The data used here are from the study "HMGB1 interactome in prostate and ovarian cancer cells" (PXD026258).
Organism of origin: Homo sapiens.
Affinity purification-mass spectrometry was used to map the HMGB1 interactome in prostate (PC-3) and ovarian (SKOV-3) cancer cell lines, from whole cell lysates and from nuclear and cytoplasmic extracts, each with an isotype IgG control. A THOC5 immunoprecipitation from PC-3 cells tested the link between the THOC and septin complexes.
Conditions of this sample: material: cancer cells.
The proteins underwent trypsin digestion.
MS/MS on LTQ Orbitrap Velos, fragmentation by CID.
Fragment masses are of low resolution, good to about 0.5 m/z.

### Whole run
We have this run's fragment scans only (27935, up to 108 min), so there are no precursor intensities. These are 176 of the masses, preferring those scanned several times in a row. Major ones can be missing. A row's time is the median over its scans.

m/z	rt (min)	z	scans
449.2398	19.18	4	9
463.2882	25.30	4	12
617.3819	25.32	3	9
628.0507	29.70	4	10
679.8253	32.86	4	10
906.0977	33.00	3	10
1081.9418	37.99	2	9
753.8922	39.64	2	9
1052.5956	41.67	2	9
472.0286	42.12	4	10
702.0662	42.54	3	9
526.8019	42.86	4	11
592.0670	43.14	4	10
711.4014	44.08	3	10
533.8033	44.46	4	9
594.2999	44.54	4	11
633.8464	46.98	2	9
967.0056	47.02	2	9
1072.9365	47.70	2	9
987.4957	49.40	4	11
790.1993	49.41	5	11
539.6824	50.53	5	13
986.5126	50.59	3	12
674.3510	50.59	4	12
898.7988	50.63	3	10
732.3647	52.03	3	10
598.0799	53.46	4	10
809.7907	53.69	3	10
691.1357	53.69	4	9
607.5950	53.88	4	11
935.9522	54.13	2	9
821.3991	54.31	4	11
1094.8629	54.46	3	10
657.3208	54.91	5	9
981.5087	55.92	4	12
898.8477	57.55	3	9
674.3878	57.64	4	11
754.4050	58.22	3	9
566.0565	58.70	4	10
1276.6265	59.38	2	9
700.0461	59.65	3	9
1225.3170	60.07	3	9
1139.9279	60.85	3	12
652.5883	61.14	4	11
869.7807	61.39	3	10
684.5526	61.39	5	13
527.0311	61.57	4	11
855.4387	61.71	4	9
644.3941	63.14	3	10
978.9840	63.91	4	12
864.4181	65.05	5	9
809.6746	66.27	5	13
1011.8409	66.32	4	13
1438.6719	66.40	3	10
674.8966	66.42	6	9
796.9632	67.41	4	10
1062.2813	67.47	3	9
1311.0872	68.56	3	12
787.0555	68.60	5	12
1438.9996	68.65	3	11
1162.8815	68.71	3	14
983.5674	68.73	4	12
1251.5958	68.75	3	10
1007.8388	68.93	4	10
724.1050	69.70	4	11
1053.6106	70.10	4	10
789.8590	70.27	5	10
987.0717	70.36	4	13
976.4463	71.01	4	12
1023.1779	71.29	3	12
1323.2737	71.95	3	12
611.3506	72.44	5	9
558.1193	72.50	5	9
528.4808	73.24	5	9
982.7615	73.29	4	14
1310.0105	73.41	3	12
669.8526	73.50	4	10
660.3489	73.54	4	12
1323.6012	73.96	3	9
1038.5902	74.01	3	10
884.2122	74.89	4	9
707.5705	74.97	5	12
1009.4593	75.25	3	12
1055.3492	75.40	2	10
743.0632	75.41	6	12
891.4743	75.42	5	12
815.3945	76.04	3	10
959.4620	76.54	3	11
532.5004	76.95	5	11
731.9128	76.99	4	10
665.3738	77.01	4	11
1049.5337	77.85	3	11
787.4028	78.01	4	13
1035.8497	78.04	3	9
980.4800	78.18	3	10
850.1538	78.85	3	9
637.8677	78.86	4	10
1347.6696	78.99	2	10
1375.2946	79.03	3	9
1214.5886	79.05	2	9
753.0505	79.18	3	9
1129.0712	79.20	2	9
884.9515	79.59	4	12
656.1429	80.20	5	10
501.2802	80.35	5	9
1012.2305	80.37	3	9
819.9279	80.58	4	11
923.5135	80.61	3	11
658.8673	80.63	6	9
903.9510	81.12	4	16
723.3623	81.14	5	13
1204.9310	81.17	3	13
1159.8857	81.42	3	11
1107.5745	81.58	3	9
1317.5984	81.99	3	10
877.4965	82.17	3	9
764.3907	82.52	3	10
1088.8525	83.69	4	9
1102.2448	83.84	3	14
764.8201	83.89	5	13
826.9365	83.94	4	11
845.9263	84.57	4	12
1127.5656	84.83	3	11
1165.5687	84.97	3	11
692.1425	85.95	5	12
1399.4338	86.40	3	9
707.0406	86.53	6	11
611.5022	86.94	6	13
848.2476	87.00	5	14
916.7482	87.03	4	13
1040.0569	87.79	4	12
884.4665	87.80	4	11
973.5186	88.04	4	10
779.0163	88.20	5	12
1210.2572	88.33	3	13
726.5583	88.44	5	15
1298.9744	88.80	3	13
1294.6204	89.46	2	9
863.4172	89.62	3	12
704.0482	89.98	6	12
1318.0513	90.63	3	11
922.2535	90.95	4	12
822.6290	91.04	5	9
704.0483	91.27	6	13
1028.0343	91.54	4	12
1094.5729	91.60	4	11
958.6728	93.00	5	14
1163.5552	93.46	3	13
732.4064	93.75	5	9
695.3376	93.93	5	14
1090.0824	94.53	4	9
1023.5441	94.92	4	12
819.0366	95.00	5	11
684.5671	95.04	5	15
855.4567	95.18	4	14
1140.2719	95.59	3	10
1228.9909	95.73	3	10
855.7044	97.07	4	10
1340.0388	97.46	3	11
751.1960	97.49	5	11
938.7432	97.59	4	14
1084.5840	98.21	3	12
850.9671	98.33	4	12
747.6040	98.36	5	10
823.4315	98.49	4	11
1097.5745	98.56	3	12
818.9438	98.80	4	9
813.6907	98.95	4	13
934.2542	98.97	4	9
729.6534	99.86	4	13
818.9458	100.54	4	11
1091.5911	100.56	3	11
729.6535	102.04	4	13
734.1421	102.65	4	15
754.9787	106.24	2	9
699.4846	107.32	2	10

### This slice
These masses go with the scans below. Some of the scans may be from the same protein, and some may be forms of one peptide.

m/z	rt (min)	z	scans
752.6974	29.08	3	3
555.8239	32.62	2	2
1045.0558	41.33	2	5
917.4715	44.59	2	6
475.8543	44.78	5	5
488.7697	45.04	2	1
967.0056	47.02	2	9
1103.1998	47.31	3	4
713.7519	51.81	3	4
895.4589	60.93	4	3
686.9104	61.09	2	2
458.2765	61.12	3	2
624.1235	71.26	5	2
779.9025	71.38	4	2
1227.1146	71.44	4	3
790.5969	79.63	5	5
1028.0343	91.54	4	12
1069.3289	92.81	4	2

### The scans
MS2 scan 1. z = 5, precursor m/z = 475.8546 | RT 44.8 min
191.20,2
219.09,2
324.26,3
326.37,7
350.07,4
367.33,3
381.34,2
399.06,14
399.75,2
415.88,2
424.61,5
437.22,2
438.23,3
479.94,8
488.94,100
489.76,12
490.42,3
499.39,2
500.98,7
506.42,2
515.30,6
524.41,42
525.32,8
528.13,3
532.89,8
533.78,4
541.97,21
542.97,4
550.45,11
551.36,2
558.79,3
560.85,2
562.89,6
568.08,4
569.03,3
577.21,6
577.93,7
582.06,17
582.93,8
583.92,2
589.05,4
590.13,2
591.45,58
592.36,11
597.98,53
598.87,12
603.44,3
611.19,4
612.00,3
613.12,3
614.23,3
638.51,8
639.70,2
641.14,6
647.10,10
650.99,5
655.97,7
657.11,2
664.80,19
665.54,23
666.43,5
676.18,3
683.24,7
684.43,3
Labelled peaks: y3 +PHK (381.34), y4 +G (438.23), y9^2 (488.94), y10^2 +A (524.41), y11^2 +F (597.98), y11^3 (399.06), b2 +HW (324.26), b5 +MLD (683.24), b9^2 (541.97), b10^2 +V (591.45), b11^2 +F (664.80), b3-H2O (437.22), b17^3 or y12^2 (647.10), b5 M+1 (684.43)
Peptide call: HWMLDKLTGVFAPRPSTGPHK (near certain, 99%)
Source protein: Small ribosomal subunit protein eS4, X isoform (RPS4X, P62701) (or a close relative)

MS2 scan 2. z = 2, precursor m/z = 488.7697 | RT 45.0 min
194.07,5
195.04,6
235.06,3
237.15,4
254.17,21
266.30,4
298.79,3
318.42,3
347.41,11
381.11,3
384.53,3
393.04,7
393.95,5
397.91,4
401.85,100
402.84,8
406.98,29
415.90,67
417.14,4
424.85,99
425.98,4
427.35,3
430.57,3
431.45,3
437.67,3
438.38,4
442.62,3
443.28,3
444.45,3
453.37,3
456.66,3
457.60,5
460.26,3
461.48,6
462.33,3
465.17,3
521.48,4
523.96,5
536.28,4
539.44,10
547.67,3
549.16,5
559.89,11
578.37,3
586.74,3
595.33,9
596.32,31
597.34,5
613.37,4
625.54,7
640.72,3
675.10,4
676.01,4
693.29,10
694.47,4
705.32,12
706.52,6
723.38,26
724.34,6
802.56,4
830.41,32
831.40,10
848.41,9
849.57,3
Labelled peaks: y7 (723.38), b2 +PR (254.17), b6 (596.32), b7 +P (693.29), b7^2 (347.41), b8 +H (830.41), b8^2 (415.90), y7-H2O (705.32), b2-NH3 (237.15), b6-H2O (578.37), y5 or b5 (539.44), b6 M+1 (597.34), b7 M+1 (694.47), y7-H2O M+1 (706.52), y7 M+1 (724.34), b8 M+1 (831.40)
Peptide call: PRPSTGPHK (near certain, 99%)
Source protein: Small ribosomal subunit protein eS4, X isoform (RPS4X, P62701) (or a close relative)

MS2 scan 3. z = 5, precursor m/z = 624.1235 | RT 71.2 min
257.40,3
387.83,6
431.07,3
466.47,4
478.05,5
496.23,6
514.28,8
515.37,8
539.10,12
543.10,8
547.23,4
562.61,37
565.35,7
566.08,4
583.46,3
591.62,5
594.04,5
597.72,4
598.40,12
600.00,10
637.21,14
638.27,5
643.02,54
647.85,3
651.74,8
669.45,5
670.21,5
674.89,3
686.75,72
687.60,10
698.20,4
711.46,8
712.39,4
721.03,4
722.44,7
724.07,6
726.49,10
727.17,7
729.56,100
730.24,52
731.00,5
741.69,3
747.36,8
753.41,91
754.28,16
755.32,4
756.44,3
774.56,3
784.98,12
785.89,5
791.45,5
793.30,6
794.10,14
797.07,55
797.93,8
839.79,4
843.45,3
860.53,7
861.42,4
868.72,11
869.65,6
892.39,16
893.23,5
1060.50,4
Labelled peaks: y5 (637.21), y6 +H (774.56), y14^3 (562.61), y15^3 +L (600.00), y16^3 +Q (643.02), y19^3 +AEM (753.41), y20^3 +M (797.07), y22^3 +SQ (868.72), y23^3 +A (892.39), b5 (514.28), b8 +SQM (860.53), b10 +AE (1060.50), b5-H2O (496.23), y17^3 or y11^2 (686.75), y18^3 or b7 (729.56), y5 M+1 (638.27), b8 M+1 (861.42)
Peptide call: LTDLASQMAEMQLAELRAEIKHFVSER (near certain, 99%)
Source protein: SPATS2-like protein (SPATS2L, Q9NUQ6)

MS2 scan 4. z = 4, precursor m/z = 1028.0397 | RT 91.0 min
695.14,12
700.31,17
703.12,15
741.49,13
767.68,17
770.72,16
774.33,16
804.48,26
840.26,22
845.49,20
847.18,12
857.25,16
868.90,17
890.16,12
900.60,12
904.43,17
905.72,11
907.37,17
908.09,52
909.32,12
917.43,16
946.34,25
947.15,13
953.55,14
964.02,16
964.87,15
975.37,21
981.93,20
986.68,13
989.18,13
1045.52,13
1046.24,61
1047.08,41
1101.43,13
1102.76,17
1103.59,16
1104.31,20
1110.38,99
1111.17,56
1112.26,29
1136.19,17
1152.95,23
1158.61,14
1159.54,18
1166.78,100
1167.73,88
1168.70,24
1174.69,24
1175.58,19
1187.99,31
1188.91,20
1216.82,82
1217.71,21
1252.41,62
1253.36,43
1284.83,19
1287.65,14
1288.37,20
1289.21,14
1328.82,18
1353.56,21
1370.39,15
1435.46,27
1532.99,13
Labelled peaks: -
Peptide call: none found

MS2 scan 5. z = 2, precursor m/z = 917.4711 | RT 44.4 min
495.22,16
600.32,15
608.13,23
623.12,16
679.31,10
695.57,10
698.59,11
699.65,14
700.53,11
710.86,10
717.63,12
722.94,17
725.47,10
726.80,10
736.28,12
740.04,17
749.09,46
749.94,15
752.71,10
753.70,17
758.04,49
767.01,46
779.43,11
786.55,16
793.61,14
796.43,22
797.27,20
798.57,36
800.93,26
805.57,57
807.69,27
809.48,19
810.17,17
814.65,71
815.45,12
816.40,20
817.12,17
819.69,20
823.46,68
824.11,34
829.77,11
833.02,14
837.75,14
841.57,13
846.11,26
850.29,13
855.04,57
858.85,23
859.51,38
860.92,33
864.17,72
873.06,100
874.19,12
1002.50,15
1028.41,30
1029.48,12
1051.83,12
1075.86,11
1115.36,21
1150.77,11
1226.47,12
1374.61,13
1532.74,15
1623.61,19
Labelled peaks: y12 (1226.47), y15 +PNW (1623.61), y16^2 +P (860.92), b5 (608.13), b6 +K (736.28), b8 +YE (1028.41), b9 +S (1115.36), b12 +STA (1374.61), b14 +SA (1532.74), b14^2 (767.01), b15^2 +L (823.46), b16^2 +V (873.06), b8 M+1 (1029.48)
Peptide call: LPPNWKYESSTASALVA (near certain, 99%)
Source protein: Small ribosomal subunit protein uS15 (RPS13, P62277)

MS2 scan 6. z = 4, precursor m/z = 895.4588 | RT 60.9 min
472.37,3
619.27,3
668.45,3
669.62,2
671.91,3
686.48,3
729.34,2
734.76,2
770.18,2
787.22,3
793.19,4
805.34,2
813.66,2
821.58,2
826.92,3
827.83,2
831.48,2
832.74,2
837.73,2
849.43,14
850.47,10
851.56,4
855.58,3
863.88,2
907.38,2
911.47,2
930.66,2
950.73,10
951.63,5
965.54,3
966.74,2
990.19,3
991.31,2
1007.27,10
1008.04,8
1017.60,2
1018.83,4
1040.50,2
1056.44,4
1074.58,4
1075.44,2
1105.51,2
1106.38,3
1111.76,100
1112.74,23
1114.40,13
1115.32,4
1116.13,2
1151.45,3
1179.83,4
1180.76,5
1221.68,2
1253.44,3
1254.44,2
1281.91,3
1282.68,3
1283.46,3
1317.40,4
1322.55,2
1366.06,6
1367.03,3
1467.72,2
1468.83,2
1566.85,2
Labelled peaks: y13^2 (793.19), y16^2 +SID (950.73), y17^2 +I (1007.27), y19^2 +DV (1114.40), y20^2 +M (1179.83), y22^2 +GF (1281.91), y23^2 +A (1317.40), y24^2 +P (1366.06), b4 (472.37), b6 +IT (686.48), b7 +Y (849.43), b9 +PA (1017.60), b10 +G (1074.58), b11 +F (1221.68), b13 +MD (1467.72), b6-H2O (668.45), b10 M+1 (1075.44)
Peptide call: VRTDITYPAGFMDVISIDKTGENFRLIYDTK (near certain, 99%)
Source protein: Small ribosomal subunit protein eS4, X isoform (RPS4X, P62701)

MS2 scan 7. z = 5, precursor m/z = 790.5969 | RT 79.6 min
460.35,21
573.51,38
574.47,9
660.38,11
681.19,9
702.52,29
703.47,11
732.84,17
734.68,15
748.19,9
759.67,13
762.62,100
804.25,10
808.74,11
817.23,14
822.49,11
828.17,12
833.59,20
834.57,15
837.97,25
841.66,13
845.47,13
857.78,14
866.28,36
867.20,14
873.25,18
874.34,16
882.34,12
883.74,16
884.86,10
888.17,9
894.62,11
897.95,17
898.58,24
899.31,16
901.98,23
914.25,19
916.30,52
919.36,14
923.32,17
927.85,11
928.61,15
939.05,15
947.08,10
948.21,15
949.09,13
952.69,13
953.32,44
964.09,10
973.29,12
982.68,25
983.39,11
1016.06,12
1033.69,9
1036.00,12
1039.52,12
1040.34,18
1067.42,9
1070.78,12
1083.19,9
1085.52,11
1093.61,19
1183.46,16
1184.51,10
Labelled peaks: y4 (460.35), y5 +I (573.51), y6 +E (702.52), y7 +M (833.59), y9 +EA (1033.69), y17^2 (982.68), b15^2 (828.17), b20^2 (1093.61), b10 or y28^3 (1070.78), y5 M+1 (574.47), y6 M+1 (703.47)
Peptide call: AAFAELHNCIIDKEVSLMAEMDKVKEEAMEILTAR (very likely, 90%)
Source protein: SPATS2-like protein (SPATS2L, Q9NUQ6)

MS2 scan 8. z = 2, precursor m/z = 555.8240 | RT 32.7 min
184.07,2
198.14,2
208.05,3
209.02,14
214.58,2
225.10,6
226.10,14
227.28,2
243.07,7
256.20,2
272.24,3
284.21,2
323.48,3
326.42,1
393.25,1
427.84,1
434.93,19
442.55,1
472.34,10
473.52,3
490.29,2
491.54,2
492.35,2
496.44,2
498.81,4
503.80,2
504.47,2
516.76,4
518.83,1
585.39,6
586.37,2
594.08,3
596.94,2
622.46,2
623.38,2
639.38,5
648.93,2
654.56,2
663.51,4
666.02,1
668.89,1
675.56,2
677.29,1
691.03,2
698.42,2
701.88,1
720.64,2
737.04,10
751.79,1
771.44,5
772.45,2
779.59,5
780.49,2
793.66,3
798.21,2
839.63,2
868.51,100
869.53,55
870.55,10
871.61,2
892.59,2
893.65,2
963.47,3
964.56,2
Labelled peaks: y2 +PR (272.24), y4 +SL (472.34), y5 +I (585.39), y6 +W (771.44), y7 +P (868.51), y7^2 (434.93), y8^2 +K (498.81), b2 +NK (243.07), b5 +PWI (639.38), b2-H2O (225.10), b2-NH3 (226.10), b5-NH3 (622.46), a6 (698.42), y4 M+1 (473.52), y5 M+1 (586.37), y6 M+1 (772.45), y7 M+1 (869.53)
Peptide call: NKPWISLPR (near certain, 99%)
Source protein: Small ribosomal subunit protein eS4, X isoform (RPS4X, P62701) (or a close relative)

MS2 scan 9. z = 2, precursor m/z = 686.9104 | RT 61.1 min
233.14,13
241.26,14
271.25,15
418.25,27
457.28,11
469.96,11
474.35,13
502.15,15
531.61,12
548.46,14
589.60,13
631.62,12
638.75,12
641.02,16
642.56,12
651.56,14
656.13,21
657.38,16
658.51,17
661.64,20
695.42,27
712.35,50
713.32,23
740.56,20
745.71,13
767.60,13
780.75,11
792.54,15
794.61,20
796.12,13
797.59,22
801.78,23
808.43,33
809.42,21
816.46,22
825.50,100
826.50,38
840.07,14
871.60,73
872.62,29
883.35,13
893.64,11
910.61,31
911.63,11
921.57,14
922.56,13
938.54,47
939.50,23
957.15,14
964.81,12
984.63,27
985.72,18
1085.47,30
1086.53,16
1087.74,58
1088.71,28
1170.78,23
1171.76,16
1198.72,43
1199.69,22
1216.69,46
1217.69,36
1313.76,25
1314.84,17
Labelled peaks: y4 (548.46), y7 +PLI (871.60), y8 +L (984.63), y9 +C (1087.74), y10 +E (1216.69), b4 (502.15), b6 +PL (712.35), b7 +I (825.50), b8 +I (938.54), b8^2 (469.96), b9 +F (1085.47), b10 +L (1198.72), y3-NH3 (418.25), b6-NH3 (695.42), b7-NH3 (808.43), b8-NH3 (921.57), b6 M+1 (713.32), b7-NH3 M+1 (809.42), b7 M+1 (826.50), y7 M+1 (872.62), b8 M+1 (939.50), y8 M+1 (985.72), b9 M+1 (1086.53), y9 M+1 (1088.71), y10 M+1 (1217.69)
Peptide call: RECLPLIIFLR (very likely, 90%)
Source protein: Small ribosomal subunit protein eS4, X isoform (RPS4X, P62701)

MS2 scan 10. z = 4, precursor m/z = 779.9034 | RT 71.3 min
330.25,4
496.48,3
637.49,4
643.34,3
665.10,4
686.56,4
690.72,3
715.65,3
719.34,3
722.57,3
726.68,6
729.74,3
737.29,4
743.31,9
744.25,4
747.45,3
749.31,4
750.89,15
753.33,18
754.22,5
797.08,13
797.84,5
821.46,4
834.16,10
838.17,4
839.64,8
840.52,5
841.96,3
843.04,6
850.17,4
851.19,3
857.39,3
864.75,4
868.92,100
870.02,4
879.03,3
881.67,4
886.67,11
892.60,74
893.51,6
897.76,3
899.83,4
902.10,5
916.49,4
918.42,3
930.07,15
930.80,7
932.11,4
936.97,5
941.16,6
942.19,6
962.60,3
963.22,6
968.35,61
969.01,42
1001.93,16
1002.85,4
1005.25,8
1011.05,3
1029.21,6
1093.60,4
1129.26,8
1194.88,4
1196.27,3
Same neutral mass as scan 3, in a different charge state and at about the same time. Shared peaks include that scan's y19^3, y20^3, y22^3 and y23^3.
Labelled peaks: y14^2 (843.04), y17^2 +MQL (1029.21), y18^2 +E (1093.60), y19^2 +A (1129.26), y19^3 (753.33), y20^3 +M (797.08), y21^3 +Q (839.64), y22^3 +S (868.92), y23^3 +A (892.60), y24^3 +L (930.07), y25^3 +D (968.35), y26^3 +T (1001.93), b3 +LTD (330.25), y14-H2O^2 (834.16), b14-H2O^2 or y12^2 (743.31)
Peptide call: LTDLASQMAEMQLAELRAEIKHFVSER (near certain, 99%)
Source protein: SPATS2-like protein (SPATS2L, Q9NUQ6)

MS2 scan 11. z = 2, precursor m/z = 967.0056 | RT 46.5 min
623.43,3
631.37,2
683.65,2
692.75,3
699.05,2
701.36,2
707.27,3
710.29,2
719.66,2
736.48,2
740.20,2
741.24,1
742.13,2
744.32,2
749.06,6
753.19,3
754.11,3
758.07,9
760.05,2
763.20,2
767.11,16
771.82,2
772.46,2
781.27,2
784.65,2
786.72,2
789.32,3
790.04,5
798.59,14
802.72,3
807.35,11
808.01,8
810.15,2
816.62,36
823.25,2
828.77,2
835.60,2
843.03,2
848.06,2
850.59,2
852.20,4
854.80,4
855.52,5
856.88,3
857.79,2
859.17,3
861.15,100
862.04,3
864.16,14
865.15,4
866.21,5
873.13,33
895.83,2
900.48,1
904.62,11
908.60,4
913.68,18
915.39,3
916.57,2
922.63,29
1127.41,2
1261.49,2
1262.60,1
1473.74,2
Relative to scan 5, this peptide measures about 99.07 Da heavier. Shared peaks include that scan's y16^2. Moved by the same mass, divided by the ion's charge: that scan's b5 to 707.27 (b6 here), b8 to 1127.41 (b9 here), b14^2 to 816.62 (b15^2 here), b15^2 to 873.13 (b16^2 here), b16^2 to 922.63 (b17^2 here).
Labelled peaks: y16^2 (861.15), b6 (707.27), b9 +KYE (1127.41), b15^2 (816.62), b16^2 +L (873.13), b17^2 +V (922.63), b16-H2O^2 (864.16), b17-H2O^2 (913.68), a7 or b15-H2O^2 (807.35)
Peptide call: VLPPNWKYESSTASALVA (near certain, 99%)
Source protein: Small ribosomal subunit protein uS15 (RPS13, P62277)

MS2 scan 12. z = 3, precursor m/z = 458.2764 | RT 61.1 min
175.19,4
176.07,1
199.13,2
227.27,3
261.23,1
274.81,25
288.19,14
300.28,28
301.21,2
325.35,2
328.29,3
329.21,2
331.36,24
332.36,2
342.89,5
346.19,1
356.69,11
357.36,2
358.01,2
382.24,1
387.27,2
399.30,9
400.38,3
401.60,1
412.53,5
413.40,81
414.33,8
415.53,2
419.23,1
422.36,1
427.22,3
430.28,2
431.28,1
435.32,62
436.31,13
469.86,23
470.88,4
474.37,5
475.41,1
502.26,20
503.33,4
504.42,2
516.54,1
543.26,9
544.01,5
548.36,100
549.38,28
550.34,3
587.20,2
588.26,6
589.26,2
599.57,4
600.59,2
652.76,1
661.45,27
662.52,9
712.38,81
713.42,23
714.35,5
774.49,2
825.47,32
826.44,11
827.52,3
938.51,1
Same neutral mass as scan 9, in a different charge state and at about the same time. Recurring here: scan 9's b4, b6, b7, b8, b8^2 and y4.
Labelled peaks: y1 +R (175.19), y2 +L (288.19), y3 +F (435.32), y4 +I (548.36), y4^2 (274.81), y5 +I (661.45), y5^2 (331.36), y6 +L (774.49), b4 (502.26), b5^2 +P (300.28), b6 +L (712.38), b6^2 (356.69), b7 +I (825.47), b7^2 (413.40), b8 +I (938.51), b8^2 (469.86), b9^2 +F (543.26), b4 M+1 (503.33), y4 M+1 (549.38), y5 M+1 (662.52), b6 M+1 (713.42), b7 M+1 (826.44)
Peptide call: RECLPLIIFLR (very likely, 90%)
Source protein: Small ribosomal subunit protein eS4, X isoform (RPS4X, P62701)

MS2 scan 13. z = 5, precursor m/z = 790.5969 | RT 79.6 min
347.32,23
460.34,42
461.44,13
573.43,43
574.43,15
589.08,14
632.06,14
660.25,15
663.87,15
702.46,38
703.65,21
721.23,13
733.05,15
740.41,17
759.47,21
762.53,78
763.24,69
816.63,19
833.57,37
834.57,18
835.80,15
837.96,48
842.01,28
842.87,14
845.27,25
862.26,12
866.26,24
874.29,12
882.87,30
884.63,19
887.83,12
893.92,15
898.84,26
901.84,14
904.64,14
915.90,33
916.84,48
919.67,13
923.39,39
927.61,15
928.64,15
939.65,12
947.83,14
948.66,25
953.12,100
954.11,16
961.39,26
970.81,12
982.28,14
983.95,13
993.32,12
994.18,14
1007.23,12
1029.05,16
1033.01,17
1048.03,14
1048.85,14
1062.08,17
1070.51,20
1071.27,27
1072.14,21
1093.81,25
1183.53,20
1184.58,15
The same precursor as scan 7 and at about the same time. Shared peaks include scan 7's b20^2, y4, y5, y6 and y7.
Labelled peaks: y3 +TAR (347.32), y4 +L (460.34), y5 +I (573.43), y6 +E (702.46), y7 +M (833.57), y8 +A (904.64), y18^2 (1048.03), b7 (740.41), b10 +NCI (1070.51), b19^2 (1029.05), b20^2 +E (1093.81), y4 M+1 (461.44), y5 M+1 (574.43), y6 M+1 (703.65), y7 M+1 (834.57)
Peptide call: AAFAELHNCIIDKEVSLMAEMDKVKEEAMEILTAR (very likely, 90%)
Source protein: SPATS2-like protein (SPATS2L, Q9NUQ6)

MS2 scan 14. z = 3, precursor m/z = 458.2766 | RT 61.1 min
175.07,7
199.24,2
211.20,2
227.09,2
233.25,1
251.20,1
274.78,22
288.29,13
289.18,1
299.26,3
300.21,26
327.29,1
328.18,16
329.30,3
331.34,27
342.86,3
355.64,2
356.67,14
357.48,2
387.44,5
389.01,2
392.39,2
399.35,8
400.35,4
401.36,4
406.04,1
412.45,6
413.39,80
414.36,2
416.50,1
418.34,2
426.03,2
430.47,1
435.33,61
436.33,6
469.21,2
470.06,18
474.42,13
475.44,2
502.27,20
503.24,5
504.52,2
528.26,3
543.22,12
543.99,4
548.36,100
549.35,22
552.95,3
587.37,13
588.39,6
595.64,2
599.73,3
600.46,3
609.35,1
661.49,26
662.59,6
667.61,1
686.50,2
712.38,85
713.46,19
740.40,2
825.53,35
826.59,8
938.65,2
The same precursor as scan 12 and at about the same time. The peaks in common include that scan's b9^2, y1, y2, y3, y4, y4^2, y5 and y5^2.
Labelled peaks: y1 +R (175.07), y2 +L (288.29), y3 +F (435.33), y4 +I (548.36), y4^2 (274.78), y5 +I (661.49), y5^2 (331.34), b4 (502.27), b5^2 +P (300.21), b6 +L (712.38), b6^2 (356.67), b7 +I (825.53), b7^2 (413.39), b8 +I (938.65), b8^2 (470.06), b9^2 +F (543.22), b4 M+1 (503.24), y4 M+1 (549.35), y5 M+1 (662.59), b6 M+1 (713.46), b7 M+1 (826.59)
Peptide call: RECLPLIIFLR (very likely, 90%)
Source protein: Small ribosomal subunit protein eS4, X isoform (RPS4X, P62701)

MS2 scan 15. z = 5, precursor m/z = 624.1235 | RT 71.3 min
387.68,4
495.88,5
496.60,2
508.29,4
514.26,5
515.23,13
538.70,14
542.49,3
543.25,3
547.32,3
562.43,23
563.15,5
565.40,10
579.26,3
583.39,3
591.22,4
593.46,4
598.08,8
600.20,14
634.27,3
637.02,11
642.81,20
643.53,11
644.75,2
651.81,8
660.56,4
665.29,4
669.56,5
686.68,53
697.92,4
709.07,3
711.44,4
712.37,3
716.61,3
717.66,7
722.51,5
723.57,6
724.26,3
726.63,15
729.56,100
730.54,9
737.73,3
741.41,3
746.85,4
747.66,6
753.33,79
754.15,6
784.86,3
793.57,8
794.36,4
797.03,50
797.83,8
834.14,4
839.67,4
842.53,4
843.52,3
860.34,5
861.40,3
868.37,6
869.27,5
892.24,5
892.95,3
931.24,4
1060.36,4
The same precursor as scan 3 and at about the same time. Recurring here: that scan's b5, b8, b10, y14^3, y15^3, y16^3, y19^3 and y20^3.
Labelled peaks: y13^3 (538.70), y14^3 +A (562.43), y15^3 +L (600.20), y16^3 +Q (642.81), y19^3 +AEM (753.33), y20^3 +M (797.03), b5 (514.26), b8 +SQM (860.34), b10 +AE (1060.36), y17^3 or y11^2 (686.68), y18^3 or b7 (729.56), b8 M+1 (861.40)
Peptide call: LTDLASQMAEMQLAELRAEIKHFVSER (near certain, 99%)
Source protein: SPATS2-like protein (SPATS2L, Q9NUQ6)

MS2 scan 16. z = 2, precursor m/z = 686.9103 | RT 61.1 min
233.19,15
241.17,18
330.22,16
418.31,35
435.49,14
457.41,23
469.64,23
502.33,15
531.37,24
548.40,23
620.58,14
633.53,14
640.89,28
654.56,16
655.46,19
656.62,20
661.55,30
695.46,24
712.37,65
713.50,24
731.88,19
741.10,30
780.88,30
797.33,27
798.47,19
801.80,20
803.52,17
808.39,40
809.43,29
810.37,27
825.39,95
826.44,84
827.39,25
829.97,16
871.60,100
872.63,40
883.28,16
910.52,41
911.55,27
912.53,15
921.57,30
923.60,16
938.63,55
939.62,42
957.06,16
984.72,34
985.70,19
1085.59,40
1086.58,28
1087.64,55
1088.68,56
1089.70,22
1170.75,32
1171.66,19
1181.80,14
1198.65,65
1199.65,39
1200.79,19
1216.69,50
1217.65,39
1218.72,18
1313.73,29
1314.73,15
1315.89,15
The same precursor as scan 9 and at about the same time. Shared peaks include scan 9's b8, b9, b10, y4, y7, y8, y9 and y10.
Labelled peaks: y4 (548.40), y5 +I (661.55), y7 +PL (871.60), y8 +L (984.72), y9 +C (1087.64), y10 +E (1216.69), b4 (502.33), b6 +PL (712.37), b7 +I (825.39), b8 +I (938.63), b9 +F (1085.59), b10 +L (1198.65), y4-NH3 (531.37), b7-NH3 (808.39), b8-NH3 (921.57), b6 M+1 (713.50), y7 M+1 (872.63), b8 M+1 (939.62), y8 M+1 (985.70), b9 M+1 (1086.58), b10 M+1 (1199.65), y10 M+1 (1217.65)
Peptide call: RECLPLIIFLR (very likely, 90%)
Source protein: Small ribosomal subunit protein eS4, X isoform (RPS4X, P62701)

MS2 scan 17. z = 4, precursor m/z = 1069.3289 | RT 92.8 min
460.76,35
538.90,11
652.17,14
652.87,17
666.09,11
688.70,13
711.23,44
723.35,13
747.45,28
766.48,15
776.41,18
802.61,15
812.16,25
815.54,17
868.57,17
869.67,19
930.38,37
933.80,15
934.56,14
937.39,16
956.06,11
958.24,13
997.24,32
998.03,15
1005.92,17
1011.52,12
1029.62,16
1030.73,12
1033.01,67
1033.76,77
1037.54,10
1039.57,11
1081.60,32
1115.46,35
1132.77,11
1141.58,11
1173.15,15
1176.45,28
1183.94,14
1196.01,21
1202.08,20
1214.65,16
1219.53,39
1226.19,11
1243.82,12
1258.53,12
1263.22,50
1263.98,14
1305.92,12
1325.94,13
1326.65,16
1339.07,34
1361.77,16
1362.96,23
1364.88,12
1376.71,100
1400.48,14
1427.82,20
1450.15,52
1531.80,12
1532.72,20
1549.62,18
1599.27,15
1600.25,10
Labelled peaks: y8 (815.54), y9 +D (930.38), y10 +V (1029.62), y11 +F (1176.45), y21^2 (1132.77), b14^2 (747.45), b24^2 (1364.88), b25^2 +A (1400.48), b26^2 +V (1450.15), b28^2 +QA (1549.62), b30^3 +FV (1115.46), b35^3 (1263.22), b36^3 +Q (1305.92), b37^3 +V (1339.07), y10-H2O (1011.52), b38^3 or b13-H2O (1376.71), y10 M+1 (1030.73)
Peptide call: SVVPNKSNNEIVLVLQQFDFNVDKAVQAFVDGSAIQVLK selected as M+1 (likely, 65%); or SVVPN(deam)KSNNEIVLVLQQFDFNVDKAVQAFVDGSAIQVLK (long shot, 5%); or SVVPNKSN(deam)NEIVLVLQQFDFNVDKAVQAFVDGSAIQVLK (long shot, 5%); or SVVPNKSNN(deam)EIVLVLQQFDFNVDKAVQAFVDGSAIQVLK (long shot, 5%)
Deamidation and a 13C precursor both add about 1 Da.
Source protein: SPATS2-like protein (SPATS2L, Q9NUQ6), if the peptide is right

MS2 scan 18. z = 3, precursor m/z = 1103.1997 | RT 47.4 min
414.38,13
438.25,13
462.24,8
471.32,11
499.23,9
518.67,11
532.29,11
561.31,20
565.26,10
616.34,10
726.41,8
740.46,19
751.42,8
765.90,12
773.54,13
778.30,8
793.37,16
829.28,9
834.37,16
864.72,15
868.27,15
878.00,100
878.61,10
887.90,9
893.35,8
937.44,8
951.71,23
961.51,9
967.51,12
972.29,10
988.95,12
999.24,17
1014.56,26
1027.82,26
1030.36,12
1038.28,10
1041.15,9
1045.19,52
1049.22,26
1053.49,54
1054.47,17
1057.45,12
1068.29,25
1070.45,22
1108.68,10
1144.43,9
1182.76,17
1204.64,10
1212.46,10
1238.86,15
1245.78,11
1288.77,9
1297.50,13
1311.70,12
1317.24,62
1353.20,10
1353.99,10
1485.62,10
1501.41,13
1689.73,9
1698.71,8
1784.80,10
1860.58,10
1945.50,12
Labelled peaks: y4 (462.24), y11 (1144.43), y15^2 (765.90), y17^2 +NE (887.90), y20^2 +LAT (1030.36), y26^3 (878.00), b31^3 (1045.19), y5-NH3 (532.29), y9 or y17-H2O^2 (878.61)
Peptide call: FCRAQAPSSTISLATNEGCILEHSKGGSDTAR (very likely, 85%)
Source protein: Isoform 2 of Adhesion G-protein coupled receptor F3 (ADGRF3, Q8IZF5-2) (or a close relative)

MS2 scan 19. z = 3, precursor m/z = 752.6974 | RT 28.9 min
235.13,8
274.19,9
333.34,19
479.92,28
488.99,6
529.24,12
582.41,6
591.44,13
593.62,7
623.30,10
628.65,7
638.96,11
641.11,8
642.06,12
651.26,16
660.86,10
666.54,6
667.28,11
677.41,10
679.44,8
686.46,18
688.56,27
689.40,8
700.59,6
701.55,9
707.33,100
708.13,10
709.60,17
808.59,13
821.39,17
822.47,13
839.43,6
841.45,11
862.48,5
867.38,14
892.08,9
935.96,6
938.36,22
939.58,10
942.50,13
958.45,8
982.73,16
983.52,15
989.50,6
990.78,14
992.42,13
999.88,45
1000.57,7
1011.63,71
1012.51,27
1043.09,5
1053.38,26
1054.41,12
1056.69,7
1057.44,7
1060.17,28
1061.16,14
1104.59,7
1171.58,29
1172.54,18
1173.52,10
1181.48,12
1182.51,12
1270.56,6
Labelled peaks: y8 (867.38), y9 +A (938.36), y10 +D (1053.38), y11 +K (1181.48), y11^2 (591.44), y13^2 +HV (709.60), y15^2 +VV (808.59), y19^2 (1011.63), y20^2 +P (1060.17), y20^3 (707.33), b2 +HP (235.13), b8 (839.43), b9^2 +H (488.99), b19^2 (990.78), b8-H2O (821.39), b9-H2O (958.45), b10-H2O (1057.44), b10-H2O^2 (529.24), b13-H2O^2 (686.46), b6 or y12^2 (641.11), y10 M+1 (1054.41)
Peptide call: HPGSFDVVHVKDAN(deam)GNSFATR (likely, 75%); or HPGSFDVVHVKDANGN(deam)SFATR (long shot, 15%)
Localization is not certain.
Source protein: Small ribosomal subunit protein eS4, X isoform (RPS4X, P62701) (or a close relative)

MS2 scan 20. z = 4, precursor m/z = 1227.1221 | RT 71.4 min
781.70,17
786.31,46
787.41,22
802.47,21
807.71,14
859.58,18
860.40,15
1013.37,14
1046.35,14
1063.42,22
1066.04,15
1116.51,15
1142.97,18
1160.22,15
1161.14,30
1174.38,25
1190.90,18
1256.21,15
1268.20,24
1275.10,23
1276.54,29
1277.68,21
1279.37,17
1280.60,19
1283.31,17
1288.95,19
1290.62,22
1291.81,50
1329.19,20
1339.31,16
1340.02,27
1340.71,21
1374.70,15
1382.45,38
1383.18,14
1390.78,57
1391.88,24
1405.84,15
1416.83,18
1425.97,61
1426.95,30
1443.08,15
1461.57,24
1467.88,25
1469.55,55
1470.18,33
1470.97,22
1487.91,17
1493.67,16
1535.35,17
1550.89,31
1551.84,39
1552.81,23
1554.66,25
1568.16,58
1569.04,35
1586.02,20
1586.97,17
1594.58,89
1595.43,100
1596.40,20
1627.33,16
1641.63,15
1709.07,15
Labelled peaks: -
Peptide call: none found

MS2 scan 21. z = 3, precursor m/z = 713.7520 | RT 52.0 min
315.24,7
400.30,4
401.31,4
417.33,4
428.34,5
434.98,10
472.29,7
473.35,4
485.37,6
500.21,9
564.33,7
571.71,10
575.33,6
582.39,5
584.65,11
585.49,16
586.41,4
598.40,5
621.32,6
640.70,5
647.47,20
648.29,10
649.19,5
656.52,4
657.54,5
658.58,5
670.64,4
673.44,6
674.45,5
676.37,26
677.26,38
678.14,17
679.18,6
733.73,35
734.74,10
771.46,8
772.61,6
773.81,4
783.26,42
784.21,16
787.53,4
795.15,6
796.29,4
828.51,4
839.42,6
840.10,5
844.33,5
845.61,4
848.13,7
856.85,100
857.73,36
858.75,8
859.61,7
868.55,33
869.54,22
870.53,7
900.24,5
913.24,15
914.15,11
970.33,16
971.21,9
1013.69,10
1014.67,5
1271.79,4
Compared with scan 8, the neutral mass is about 1028.60 Da heavier. Shared peaks include scan 8's y4, y5, y6, y7 and y7^2. Moved by the same mass: scan 8's b2 to 1271.79 (b12 here).
Labelled peaks: y4 (472.29), y5 +I (585.49), y6 +W (771.46), y7 +P (868.55), y7^2 (434.98), y10^2 +GNK (584.65), y12^2 +GK (677.26), y13^2 +I (733.73), y14^2 +V (783.26), y15^2 +F (856.85), y15^3 (571.71), y16^2 +I (913.24), y17^2 +N (970.33), y17^3 (647.47), y18^2 +S (1013.69), b3 +LSN (315.24), b4 +I (428.34), b5 +F (575.33), b7 +VI (787.53), b12 (1271.79), y5 M+1 (586.41), y7 M+1 (869.54)
Peptide call: LSNIFVIGKGNKPWISLPR (near certain, 99%)
Source protein: Small ribosomal subunit protein eS4, X isoform (RPS4X, P62701)

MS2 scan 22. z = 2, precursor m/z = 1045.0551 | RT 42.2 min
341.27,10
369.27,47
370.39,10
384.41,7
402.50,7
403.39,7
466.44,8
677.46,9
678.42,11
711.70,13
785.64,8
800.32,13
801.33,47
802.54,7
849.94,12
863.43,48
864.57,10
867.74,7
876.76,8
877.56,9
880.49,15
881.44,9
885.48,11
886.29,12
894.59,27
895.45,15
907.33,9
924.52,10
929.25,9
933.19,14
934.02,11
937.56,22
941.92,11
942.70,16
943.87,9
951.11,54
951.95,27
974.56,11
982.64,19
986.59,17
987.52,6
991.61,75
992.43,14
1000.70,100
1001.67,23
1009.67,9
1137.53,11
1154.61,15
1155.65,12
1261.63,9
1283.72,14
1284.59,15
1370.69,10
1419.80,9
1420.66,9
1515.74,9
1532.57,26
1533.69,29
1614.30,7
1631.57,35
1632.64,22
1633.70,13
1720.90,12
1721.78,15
Relative to scan 11, the neutral mass is about 156.10 Da heavier. Moved by the same mass, divided by the ion's charge: that scan's b6 to 863.43 (b7 here), b9 to 1283.72 (b10 here), b15^2 to 894.59 (b16^2 here), b16^2 to 951.11 (b17^2 here), b17^2 to 1000.70 (b18^2 here).
Labelled peaks: y16 (1720.90), b3 +RVL (369.27), b4 +P (466.44), b6 +PN (677.46), b7 +W (863.43), b8 +K (991.61), b9 +Y (1154.61), b10 +E (1283.72), b11 +S (1370.69), b16^2 (894.59), b17^2 +L (951.11), b18^2 +V (1000.70), b8-NH3 (974.56), b9-NH3 (1137.53), a3 (341.27), b3 M+1 (370.39), b7 M+1 (864.57), b8 M+1 (992.43), b9 M+1 (1155.65), y16 M+1 (1721.78)
Peptide call: RVLPPNWKYESSTASALVA (near certain, 99%)
Source protein: Small ribosomal subunit protein uS15 (RPS13, P62277)

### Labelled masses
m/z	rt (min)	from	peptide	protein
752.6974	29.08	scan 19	HPGSFDVVHVKDAN(deam)GNSFATR (site uncertain)	RPS4X (or a close relative)
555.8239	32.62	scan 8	NKPWISLPR	RPS4X (or a close relative)
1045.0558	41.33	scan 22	RVLPPNWKYESSTASALVA	RPS13
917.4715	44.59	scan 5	LPPNWKYESSTASALVA	RPS13
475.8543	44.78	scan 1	HWMLDKLTGVFAPRPSTGPHK	RPS4X (or a close relative)
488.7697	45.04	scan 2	PRPSTGPHK	RPS4X (or a close relative)
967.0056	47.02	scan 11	VLPPNWKYESSTASALVA	RPS13
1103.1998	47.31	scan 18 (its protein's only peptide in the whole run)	FCRAQAPSSTISLATNEGCILEHSKGGSDTAR	ADGRF3 (or a close relative) (rests on one peptide)
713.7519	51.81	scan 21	LSNIFVIGKGNKPWISLPR	RPS4X
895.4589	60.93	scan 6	VRTDITYPAGFMDVISIDKTGENFRLIYDTK	RPS4X
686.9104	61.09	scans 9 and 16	RECLPLIIFLR	RPS4X
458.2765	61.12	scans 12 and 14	RECLPLIIFLR	RPS4X
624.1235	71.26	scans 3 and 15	LTDLASQMAEMQLAELRAEIKHFVSER	SPATS2L
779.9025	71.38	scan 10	LTDLASQMAEMQLAELRAEIKHFVSER	SPATS2L
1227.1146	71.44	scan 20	not assigned	-
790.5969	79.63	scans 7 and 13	AAFAELHNCIIDKEVSLMAEMDKVKEEAMEILTAR	SPATS2L
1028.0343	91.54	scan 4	not assigned	-
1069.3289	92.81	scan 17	SVVPNKSNNEIVLVLQQFDFNVDKAVQAFVDGSAIQVLK selected as M+1 (uncertain)	SPATS2L, if the peptide is right

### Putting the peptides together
- Scans 1, 2, 6, 8, 9, 12, 14, 16, 19 and 21: 7 peptides of Small ribosomal subunit protein eS4, X isoform (RPS4X, P62701). These scans cover residues 17-37, 39-49, 76-106 and 201-240 of its 263 residues. 4 of the peptides could also come from a close relative.
- Scans 3, 7, 10, 13 and 15: 2 peptides of SPATS2-like protein (SPATS2L, Q9NUQ6). These scans cover residues 255-289 and 299-325 of its 558 residues. Scan 17 may belong here too.
- Scans 5, 11 and 22: 3 peptides of Small ribosomal subunit protein uS15 (RPS13, P62277). These scans cover residues 133-151 of its 151 residues.